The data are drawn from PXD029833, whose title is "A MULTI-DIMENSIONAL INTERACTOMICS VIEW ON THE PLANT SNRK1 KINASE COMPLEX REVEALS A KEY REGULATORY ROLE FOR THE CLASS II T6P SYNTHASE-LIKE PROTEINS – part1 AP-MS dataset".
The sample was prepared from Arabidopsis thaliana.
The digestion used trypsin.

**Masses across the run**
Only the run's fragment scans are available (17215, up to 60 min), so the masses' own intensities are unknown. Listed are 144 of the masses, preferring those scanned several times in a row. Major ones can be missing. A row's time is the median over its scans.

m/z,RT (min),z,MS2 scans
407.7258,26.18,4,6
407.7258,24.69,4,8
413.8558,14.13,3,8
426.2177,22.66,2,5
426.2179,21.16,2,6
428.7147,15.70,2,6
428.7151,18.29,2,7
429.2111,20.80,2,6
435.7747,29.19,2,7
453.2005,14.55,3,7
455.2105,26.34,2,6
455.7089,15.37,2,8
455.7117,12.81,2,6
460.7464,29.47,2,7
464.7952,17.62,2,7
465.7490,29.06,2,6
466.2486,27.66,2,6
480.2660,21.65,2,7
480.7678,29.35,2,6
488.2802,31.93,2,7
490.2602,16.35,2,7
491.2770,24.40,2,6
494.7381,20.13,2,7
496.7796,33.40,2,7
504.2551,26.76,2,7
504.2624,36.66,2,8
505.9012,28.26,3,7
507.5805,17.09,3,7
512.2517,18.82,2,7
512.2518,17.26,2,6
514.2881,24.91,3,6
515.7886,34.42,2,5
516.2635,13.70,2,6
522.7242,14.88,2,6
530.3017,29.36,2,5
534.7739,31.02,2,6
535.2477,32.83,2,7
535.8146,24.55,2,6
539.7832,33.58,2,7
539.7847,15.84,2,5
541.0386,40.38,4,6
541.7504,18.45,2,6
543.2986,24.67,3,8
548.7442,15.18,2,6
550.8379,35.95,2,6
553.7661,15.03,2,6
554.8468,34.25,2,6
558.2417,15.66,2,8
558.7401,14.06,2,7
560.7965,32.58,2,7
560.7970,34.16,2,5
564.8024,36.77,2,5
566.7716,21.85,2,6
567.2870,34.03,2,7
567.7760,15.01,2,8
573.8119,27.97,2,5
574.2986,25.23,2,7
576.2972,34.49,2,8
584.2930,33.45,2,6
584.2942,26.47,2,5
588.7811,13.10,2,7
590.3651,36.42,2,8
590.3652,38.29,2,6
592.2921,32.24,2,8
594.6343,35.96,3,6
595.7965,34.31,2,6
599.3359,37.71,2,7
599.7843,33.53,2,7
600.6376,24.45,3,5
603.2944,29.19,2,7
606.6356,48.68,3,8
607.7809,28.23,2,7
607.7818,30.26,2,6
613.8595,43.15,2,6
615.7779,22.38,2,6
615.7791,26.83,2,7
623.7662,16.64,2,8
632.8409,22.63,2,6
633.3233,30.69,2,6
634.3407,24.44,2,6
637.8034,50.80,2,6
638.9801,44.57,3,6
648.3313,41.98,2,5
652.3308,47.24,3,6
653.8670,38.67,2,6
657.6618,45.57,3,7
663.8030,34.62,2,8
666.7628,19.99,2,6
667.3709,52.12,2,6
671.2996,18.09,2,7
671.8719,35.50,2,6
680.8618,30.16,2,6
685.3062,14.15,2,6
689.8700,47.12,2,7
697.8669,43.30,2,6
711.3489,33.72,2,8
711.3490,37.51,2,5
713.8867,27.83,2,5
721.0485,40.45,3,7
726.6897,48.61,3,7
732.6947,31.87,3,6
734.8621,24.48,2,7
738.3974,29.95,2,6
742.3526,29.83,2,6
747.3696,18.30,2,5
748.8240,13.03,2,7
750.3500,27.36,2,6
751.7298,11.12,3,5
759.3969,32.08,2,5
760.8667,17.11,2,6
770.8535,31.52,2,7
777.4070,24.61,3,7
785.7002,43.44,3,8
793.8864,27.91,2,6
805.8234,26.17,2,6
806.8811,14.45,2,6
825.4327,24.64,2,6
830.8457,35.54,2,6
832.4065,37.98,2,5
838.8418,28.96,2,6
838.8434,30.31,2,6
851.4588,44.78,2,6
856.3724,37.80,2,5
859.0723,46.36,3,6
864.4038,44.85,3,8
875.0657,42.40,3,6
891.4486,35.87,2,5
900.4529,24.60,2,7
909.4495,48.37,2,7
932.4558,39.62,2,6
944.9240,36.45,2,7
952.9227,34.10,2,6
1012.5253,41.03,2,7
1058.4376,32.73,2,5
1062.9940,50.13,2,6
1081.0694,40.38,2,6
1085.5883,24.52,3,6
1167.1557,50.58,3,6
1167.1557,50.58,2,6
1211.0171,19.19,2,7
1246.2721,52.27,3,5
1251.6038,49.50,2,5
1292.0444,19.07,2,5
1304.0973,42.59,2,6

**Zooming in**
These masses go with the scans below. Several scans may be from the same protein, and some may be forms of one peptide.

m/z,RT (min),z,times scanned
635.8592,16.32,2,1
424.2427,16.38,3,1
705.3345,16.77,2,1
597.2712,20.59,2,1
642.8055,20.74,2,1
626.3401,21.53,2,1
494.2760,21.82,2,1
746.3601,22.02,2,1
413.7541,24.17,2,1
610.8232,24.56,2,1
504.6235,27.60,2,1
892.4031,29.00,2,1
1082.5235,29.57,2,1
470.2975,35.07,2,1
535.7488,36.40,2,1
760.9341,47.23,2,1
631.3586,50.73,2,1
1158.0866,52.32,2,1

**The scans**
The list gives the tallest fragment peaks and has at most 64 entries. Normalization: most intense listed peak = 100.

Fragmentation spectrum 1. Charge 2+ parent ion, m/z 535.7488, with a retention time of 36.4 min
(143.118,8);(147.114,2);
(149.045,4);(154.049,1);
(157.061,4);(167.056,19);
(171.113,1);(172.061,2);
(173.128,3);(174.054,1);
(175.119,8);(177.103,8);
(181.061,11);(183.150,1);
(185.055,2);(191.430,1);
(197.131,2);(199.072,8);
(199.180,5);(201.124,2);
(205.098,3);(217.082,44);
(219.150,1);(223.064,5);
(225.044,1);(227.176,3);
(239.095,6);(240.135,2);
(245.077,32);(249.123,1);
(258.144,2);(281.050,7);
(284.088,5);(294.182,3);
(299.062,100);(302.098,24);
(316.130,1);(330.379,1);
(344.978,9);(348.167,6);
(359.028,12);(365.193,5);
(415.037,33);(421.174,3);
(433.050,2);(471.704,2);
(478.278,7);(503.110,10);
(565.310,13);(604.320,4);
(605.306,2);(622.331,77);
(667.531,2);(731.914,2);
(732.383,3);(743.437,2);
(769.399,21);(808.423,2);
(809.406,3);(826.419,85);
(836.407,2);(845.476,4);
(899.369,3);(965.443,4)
Likeliest peptide: DEGFGSLW[+3.9949]R
Posterior probability: 0.90
Protein: ADP,ATP carrier protein 1, mitochondrial (AAC1, P31167)
Annotation: 173.13 (SL-CO internal) | 175.12 (y1) | 177.10 (GF-CO internal) | 201.12 (SL internal) | 205.10 (GF internal) | 217.08 (a2) | 240.14 (GSL-H2O internal) | 245.08 (b2) | 258.14 (GSL internal) | 284.09 (b3-H2O) | 302.10 (b3) | 348.17 (y2-NH3) | 365.19 (y2) | 478.28 (y3) | 565.31 (y4) | 604.32 (y5-H2O) | 605.31 (y5-NH3) | 622.33 (y5) | 769.40 (y6) | 826.42 (y7)

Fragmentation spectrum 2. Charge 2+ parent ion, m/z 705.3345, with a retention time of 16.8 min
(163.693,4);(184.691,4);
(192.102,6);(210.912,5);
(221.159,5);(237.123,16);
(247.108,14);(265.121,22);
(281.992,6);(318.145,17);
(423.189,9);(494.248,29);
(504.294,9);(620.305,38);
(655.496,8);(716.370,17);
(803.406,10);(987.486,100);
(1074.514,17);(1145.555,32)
Likeliest peptide: YTASPSSGVSSNPR
Posterior probability: 0.90
Protein: hypothetical protein (AXX17_At2g42290, A0A178W0N5)
Annotation: 237.12 (a2) | 247.11 (b2-H2O) | 265.12 (b2) | 318.15 (b3-H2O) | 423.19 (b4) | 494.25 (y10++) | 716.37 (y7) | 803.41 (y8) | 987.49 (y10) | 1074.51 (y11) | 1145.56 (y12)

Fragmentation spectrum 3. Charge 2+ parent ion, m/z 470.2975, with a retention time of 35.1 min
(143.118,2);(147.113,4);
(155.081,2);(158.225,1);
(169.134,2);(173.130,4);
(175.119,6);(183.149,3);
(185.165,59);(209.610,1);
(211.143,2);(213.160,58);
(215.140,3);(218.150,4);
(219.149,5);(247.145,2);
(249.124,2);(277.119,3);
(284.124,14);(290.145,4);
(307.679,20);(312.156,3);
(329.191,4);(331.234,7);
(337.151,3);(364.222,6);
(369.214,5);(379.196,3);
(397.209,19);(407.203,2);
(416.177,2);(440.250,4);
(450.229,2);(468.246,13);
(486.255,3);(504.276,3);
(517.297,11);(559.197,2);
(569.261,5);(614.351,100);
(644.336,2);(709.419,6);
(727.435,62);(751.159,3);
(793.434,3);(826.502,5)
Likeliest peptide: LVLPGELAK
Posterior probability: 0.99
Protein: Histone H2B.10 (At5g22880, Q9FFC0) (or a close relative)
Annotation: 147.11 (y1) | 155.08 (PG internal) | 183.15 (LP-CO internal) | 185.17 (a2) | 211.14 (LP internal) | 213.16 (b2) | 218.15 (y2) | 284.12 (PGE internal) | 307.68 (y6++) | 331.23 (y3) | 364.22 (y7++) | 397.21 (LPGE internal) | 468.25 (PGELA internal) | 517.30 (y5) | 614.35 (y6) | 709.42 (y7-H2O) | 727.44 (y7) | 826.50 (y8)

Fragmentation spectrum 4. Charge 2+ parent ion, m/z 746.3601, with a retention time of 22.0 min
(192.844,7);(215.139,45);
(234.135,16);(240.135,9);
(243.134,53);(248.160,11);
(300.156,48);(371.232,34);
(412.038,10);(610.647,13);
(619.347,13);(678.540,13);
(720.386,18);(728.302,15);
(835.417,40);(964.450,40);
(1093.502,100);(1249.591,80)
Likeliest peptide: LEGVEEDTSANVTK
Posterior probability: 0.99
Protein: Transducin family protein / WD-40 repeat family protein (C24_LOCUS16843, A0A5S9XQU8)
Annotation: 215.14 (a2) | 243.13 (b2) | 248.16 (y2) | 300.16 (b3) | 619.35 (y6) | 720.39 (y7) | 835.42 (y8) | 964.45 (y9) | 1093.50 (y10) | 1249.59 (y12)

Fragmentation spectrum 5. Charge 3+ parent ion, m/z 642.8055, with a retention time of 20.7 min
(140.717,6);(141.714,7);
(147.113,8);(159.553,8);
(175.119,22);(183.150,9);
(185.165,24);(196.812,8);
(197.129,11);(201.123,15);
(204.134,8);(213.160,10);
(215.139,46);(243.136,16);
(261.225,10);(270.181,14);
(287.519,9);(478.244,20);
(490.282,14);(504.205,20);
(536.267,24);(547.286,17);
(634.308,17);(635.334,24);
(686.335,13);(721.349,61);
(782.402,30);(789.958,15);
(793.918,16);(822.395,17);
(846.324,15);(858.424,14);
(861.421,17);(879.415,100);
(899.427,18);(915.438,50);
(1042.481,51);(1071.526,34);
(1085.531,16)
Likeliest peptide: unidentified
A peptide near this m/z would explain some peaks: ELYGTSSGVTDR (2+, m/z 642.81): 175.12 (y1) | 243.14 (b2) | 547.29 (y5) | 721.35 (y7) | 822.40 (y8) | 879.42 (y9) | 1042.48 (y10)

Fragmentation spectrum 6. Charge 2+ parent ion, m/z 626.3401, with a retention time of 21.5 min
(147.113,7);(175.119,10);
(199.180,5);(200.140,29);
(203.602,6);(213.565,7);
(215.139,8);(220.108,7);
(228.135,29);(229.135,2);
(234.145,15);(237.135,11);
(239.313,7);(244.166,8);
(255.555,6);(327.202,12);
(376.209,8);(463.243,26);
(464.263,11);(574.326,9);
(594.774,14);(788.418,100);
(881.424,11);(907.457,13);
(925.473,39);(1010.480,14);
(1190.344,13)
Likeliest peptide: NIVHPSAELGSK
Posterior probability: 0.85
Protein: Translation initiation factor eIF2B subunit gamma (At5g19485, Q1G3F7)
Annotation: 147.11 (y1) | 200.14 (a2) | 228.14 (b2) | 229.14 (b2 isotope) | 234.15 (y2) | 237.14 (VH internal) | 327.20 (b3) | 463.24 (y9++) | 464.26 (b4) | 788.42 (y8) | 907.46 (y9-H2O) | 925.47 (y9)

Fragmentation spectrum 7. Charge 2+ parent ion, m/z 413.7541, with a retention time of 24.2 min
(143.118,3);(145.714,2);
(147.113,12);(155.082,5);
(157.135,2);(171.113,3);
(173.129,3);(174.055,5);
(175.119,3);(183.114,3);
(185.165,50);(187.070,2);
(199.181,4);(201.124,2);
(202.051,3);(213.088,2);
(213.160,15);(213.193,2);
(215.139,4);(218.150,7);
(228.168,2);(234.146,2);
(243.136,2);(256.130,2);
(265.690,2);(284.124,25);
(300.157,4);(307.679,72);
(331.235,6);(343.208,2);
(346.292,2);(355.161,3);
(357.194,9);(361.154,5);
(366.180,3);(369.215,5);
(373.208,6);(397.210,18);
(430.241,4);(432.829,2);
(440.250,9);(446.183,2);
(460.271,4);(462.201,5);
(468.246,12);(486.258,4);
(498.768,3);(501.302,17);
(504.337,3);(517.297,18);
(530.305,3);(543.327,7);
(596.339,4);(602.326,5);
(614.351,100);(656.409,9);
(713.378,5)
Relative to scan 3, the neutral mass is about 113.09 Da lighter. The peaks in common include that scan's y1, y2, y3, y5, y6 and y6++.
Likeliest peptide: VLPGELAK
Posterior probability: 0.90
Other candidates: VLPLADAK (0.05)
Protein: Histone H2B.10 (At5g22880, Q9FFC0) (or a close relative)
Annotation for the leading candidate: 147.11 (y1) | 155.08 (PG internal) | 185.17 (a2) | 187.07 (GE internal) | 201.12 (y2-NH3) | 213.16 (b2) | 215.14 (EL-CO internal) | 218.15 (y2) | 243.14 (EL internal) | 284.12 (PGE internal) | 300.16 (GEL internal) | 307.68 (y6++) | 331.24 (y3) | 397.21 (LPGE internal) | 468.25 (PGELA internal) | 517.30 (y5) | 596.34 (y6-H2O) | 614.35 (y6)

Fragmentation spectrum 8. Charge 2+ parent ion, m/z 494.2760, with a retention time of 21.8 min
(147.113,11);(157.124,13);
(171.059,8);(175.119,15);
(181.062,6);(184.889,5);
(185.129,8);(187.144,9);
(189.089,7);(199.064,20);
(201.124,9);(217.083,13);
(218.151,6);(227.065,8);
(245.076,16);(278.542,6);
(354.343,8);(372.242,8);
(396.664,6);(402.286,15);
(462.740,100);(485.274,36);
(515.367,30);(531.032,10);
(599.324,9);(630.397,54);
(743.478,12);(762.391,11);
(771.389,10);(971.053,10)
Likeliest peptide: EDLDIVRK
Posterior probability: 0.90
Protein: Selenoprotein O (AXX17_At5g12450, A0A178U9F5)
Annotation: 147.11 (y1) | 217.08 (a2) | 227.07 (b2-H2O) | 245.08 (b2) | 372.24 (y6++) | 402.29 (y3) | 485.27 (parent-H2O++) | 515.37 (y4) | 630.40 (y5) | 743.48 (y6)

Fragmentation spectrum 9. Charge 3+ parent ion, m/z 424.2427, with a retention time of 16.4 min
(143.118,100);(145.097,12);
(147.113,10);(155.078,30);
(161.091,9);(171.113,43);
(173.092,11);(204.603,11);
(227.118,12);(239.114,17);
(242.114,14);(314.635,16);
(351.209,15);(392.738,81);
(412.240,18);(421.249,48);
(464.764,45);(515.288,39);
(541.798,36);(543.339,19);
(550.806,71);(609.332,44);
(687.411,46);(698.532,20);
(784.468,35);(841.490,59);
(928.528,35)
Likeliest peptide: AVATSGPSSRPLK
Posterior probability: 0.99
Protein: Low temperature viability protein (C24_LOCUS15236, A0A5S9XJE9)
Annotation: 143.12 (a2) | 145.10 (AT-CO internal) | 147.11 (y1) | 171.11 (b2) | 173.09 (AT internal) | 242.11 (SGP internal) | 392.74 (y7++) | 412.24 (y8-H2O++) | 421.25 (y8++) | 464.76 (y9++) | 515.29 (y10++) | 541.80 (y11-H2O++) | 550.81 (y11++) | 687.41 (y6) | 784.47 (y7) | 841.49 (y8) | 928.53 (y9)

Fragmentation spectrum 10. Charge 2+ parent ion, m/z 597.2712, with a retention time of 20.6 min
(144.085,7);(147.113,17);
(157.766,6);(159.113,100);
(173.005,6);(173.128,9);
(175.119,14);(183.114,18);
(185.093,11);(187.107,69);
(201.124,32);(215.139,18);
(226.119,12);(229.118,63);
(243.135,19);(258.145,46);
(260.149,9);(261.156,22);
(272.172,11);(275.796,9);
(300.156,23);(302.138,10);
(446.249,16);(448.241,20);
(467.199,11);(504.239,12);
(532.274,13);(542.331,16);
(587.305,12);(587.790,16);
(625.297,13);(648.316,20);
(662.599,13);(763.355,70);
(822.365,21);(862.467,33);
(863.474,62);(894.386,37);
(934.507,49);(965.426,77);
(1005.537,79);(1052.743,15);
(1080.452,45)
Likeliest peptide: LDAMDAETAEK
Posterior probability: 0.99
Protein: ABC transporter F family member 1 (ABCF1, Q9FJH6)
Annotation: 147.11 (y1) | 201.12 (a2) | 229.12 (b2) | 258.15 (y2-H2O) | 300.16 (b3) | 302.14 (AET internal) | 448.24 (y4) | 648.32 (y6) | 894.39 (y8) | 965.43 (y9) | 1080.45 (y10)

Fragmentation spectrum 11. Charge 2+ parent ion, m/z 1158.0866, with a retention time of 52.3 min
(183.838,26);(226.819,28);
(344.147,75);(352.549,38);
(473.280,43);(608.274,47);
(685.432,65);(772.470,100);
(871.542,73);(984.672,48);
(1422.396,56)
Likeliest peptide: DDLLDETDVDDVVVSLVNLAR
Posterior probability: 0.90
Protein: Sister-chromatid cohesion protein 3 (SCC3, O82265)
Annotation: 344.15 (b3) | 473.28 (y4) | 685.43 (y6) | 772.47 (y7) | 871.54 (y8)

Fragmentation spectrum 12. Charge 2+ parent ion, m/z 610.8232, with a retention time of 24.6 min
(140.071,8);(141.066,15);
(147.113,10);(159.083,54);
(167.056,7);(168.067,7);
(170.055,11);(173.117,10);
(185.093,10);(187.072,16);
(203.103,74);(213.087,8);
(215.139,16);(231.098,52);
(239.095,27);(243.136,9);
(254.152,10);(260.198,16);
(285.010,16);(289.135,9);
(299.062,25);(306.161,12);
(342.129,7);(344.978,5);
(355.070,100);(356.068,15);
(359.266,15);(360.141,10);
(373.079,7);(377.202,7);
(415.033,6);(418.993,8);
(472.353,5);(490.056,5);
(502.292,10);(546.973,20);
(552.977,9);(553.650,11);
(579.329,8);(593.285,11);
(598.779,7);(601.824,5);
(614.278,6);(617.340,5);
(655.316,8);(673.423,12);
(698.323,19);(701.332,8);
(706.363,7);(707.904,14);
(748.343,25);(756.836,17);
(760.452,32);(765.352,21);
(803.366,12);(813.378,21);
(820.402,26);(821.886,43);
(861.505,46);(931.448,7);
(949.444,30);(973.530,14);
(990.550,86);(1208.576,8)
Likeliest peptide: no confident match

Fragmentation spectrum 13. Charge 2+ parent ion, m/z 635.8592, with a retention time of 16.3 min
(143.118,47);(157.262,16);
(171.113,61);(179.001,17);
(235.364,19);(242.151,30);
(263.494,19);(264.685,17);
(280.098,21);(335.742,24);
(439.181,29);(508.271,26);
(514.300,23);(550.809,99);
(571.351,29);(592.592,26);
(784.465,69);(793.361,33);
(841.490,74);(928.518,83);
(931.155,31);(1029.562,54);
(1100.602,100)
Same neutral mass as scan 9, in a different charge state and at about the same time. Shared peaks include that scan's b2, y7, y8, y9 and y11++.
Likeliest peptide: AVATSGPSSRPLK
Posterior probability: 0.90
Protein: Low temperature viability protein (C24_LOCUS15236, A0A5S9XJE9)
Annotation: 143.12 (a2) | 171.11 (b2) | 242.15 (b3) | 550.81 (y11++) | 784.47 (y7) | 841.49 (y8) | 928.52 (y9) | 1029.56 (y10) | 1100.60 (y11)

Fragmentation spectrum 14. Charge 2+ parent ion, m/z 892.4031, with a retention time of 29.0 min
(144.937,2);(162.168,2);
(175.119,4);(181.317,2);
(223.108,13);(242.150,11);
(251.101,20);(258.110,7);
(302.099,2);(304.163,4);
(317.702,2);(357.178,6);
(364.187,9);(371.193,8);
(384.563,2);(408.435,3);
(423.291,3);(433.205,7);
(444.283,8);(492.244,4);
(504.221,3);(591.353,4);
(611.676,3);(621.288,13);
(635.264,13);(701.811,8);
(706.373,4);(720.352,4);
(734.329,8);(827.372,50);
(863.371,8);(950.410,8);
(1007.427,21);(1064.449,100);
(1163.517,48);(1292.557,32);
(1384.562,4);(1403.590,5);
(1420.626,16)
Likeliest peptide: SYIQEVGGSEVSDEER
Posterior probability: 0.99
Protein: Selenoprotein O (AXX17_At5g12450, A0A178U9F5)
Annotation: 175.12 (y1) | 223.11 (a2) | 242.15 (IQ internal) | 251.10 (b2) | 258.11 (QE internal) | 304.16 (y2) | 357.18 (QEV internal) | 364.19 (b3) | 371.19 (IQE internal) | 433.21 (y3) | 492.24 (b4) | 504.22 (y9++) | 621.29 (b5) | 635.26 (y5) | 701.81 (y13-H2O++) | 720.35 (b6) | 734.33 (y6) | 863.37 (y7) | 950.41 (y8) | 1007.43 (y9) | 1064.45 (y10) | 1163.52 (y11) | 1292.56 (y12) | 1403.59 (y13-NH3) | 1420.63 (y13)

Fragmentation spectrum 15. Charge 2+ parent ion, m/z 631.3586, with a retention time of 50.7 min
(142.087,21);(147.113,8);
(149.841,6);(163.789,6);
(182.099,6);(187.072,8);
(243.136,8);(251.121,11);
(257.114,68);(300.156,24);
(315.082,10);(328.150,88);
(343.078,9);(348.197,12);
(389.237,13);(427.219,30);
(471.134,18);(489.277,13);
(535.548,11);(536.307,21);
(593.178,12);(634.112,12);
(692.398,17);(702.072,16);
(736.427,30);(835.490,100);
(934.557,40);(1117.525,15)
Likeliest peptide: [+42.0106]-VDAVVTVFLEK
Posterior probability: 0.99
Protein: Disease resistance RPP13-like protein 4 (RPP13L4, Q38834)
Annotation: 142.09 (b1) | 147.11 (y1) | 187.07 (DA internal) | 243.14 (LE internal) | 257.11 (b2) | 300.16 (a3) | 328.15 (b3) | 389.24 (y3) | 427.22 (b4) | 536.31 (y4) | 736.43 (y6) | 835.49 (y7) | 934.56 (y8)

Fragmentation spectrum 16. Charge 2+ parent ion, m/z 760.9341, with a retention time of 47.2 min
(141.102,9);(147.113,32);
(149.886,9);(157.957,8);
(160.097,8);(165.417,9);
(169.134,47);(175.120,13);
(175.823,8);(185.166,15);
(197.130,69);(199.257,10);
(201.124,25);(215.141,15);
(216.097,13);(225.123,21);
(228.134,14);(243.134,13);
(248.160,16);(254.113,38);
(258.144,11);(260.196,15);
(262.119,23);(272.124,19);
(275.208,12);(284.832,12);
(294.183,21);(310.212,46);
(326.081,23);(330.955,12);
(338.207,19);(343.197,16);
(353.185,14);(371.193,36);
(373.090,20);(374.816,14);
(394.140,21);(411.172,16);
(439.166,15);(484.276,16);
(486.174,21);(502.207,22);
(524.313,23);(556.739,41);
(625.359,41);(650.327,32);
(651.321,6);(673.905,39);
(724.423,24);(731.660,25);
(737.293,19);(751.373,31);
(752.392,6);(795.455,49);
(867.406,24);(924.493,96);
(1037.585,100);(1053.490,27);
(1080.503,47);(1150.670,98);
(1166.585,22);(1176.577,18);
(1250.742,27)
Likeliest peptide: SSPVILEAVTYLTK
Posterior probability: 0.99
Protein: Protein KTI12 homolog (KTI12, Q9LMH0)
Annotation: 147.11 (y1) | 248.16 (y2) | 254.11 (b3-H2O) | 272.12 (b3) | 310.21 (PVI internal) | 343.20 (a4) | 353.19 (b4-H2O) | 371.19 (b4) | 484.28 (b5) | 524.31 (y4) | 625.36 (y5) | 673.91 (y12++) | 724.42 (y6) | 795.46 (y7) | 924.49 (y8) | 1037.59 (y9) | 1150.67 (y10)

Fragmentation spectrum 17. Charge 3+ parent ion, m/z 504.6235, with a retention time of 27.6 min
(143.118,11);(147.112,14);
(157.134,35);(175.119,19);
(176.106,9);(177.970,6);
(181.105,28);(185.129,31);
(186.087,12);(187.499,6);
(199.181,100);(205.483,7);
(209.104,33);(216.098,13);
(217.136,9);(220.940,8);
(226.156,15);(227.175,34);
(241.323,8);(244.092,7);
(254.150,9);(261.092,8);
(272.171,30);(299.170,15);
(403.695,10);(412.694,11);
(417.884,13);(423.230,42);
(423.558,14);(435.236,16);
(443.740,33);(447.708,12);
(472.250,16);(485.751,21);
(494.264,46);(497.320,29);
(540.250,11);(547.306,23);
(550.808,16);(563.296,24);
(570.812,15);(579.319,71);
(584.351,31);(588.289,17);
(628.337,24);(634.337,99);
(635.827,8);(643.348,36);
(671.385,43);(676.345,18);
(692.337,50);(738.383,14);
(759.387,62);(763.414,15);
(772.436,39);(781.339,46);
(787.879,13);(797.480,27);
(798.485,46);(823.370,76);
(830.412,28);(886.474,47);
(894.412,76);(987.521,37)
Likeliest peptide: LLQGLTNTSSPKPR
Posterior probability: 0.99
Protein: alpha,alpha-trehalose-phosphate synthase (UDP-forming) (AT9943_LOCUS4232, A0A7G2E345)
Annotation: 175.12 (y1) | 186.09 (QG internal) | 199.18 (a2) | 216.10 (TN internal) | 226.16 (PK internal) | 227.18 (b2) | 272.17 (y2) | 299.17 (LQG internal) | 443.74 (y8++) | 485.75 (y9-NH3++) | 494.26 (y9++) | 497.32 (y4) | 550.81 (y10++) | 579.32 (y11++) | 584.35 (y5) | 634.34 (y12-H2O++) | 643.35 (y12++) | 671.39 (y6) | 772.44 (y7) | 886.47 (y8) | 987.52 (y9)

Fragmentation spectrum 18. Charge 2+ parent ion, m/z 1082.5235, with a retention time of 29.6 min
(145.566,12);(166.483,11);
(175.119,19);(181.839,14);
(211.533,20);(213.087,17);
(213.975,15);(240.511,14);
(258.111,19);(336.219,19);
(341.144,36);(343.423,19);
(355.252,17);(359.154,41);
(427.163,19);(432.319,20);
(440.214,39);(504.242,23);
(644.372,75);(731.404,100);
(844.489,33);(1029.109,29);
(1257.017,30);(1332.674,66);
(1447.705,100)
Likeliest peptide: AGETVSTADGTTNDISPTTVAR
Posterior probability: 0.90
Protein: Probable inactive histone-lysine N-methyltransferase SUVR2 (SUVR2, Q9FNC7)
Annotation: 175.12 (y1) | 258.11 (b3) | 341.14 (b4-H2O) | 359.15 (b4) | 440.21 (b5-H2O) | 644.37 (y6) | 731.40 (y7) | 844.49 (y8) | 1332.67 (y13) | 1447.71 (y14)

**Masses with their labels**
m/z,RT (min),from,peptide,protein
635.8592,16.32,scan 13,AVATSGPSSRPLK,Low temperature viability protein (A0A5S9XJE9)
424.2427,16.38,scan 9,AVATSGPSSRPLK,Low temperature viability protein (A0A5S9XJE9)
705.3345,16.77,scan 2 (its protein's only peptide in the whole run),YTASPSSGVSSNPR,hypothetical protein (A0A178W0N5) (rests on one peptide)
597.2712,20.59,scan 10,LDAMDAETAEK,ABCF1
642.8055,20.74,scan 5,no label,-
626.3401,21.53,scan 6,NIVHPSAELGSK,Translation initiation factor eIF2B subunit gamma (Q1G3F7)
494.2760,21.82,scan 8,EDLDIVRK,Selenoprotein O (A0A178U9F5)
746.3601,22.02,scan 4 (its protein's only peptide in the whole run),LEGVEEDTSANVTK,Transducin family protein / WD-40 repeat family protein (A0A5S9XQU8) (rests on one peptide)
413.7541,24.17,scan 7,VLPGELAK,At5g22880 (or a close relative)
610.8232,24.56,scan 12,no label,-
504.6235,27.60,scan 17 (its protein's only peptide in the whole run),LLQGLTNTSSPKPR,"alpha,alpha-trehalose-phosphate synthase (UDP-forming) (A0A7G2E345) (rests on one peptide)"
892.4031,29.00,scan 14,SYIQEVGGSEVSDEER,Selenoprotein O (A0A178U9F5)
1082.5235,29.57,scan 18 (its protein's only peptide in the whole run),AGETVSTADGTTNDISPTTVAR,SUVR2 (rests on one peptide)
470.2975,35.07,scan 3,LVLPGELAK,At5g22880 (or a close relative)
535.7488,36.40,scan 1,DEGFGSLW[+3.9949]R,AAC1
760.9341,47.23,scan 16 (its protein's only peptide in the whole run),SSPVILEAVTYLTK,KTI12 (rests on one peptide)
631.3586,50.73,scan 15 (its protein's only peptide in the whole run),[+42.0106]-VDAVVTVFLEK,RPP13L4 (rests on one peptide)
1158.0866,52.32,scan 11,DDLLDETDVDDVVVSLVNLAR,SCC3

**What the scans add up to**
- Scans 3 and 7: 2 peptides of Histone H2B.10 (At5g22880, Q9FFC0). These scans cover residues 121-129 of its 145 residues. Each could also come from a close relative.
- Scans 8 and 14: 2 peptides of Selenoprotein O (AXX17_At5g12450, A0A178U9F5). These scans cover residues 306-313 and 545-560 of its 633 residues.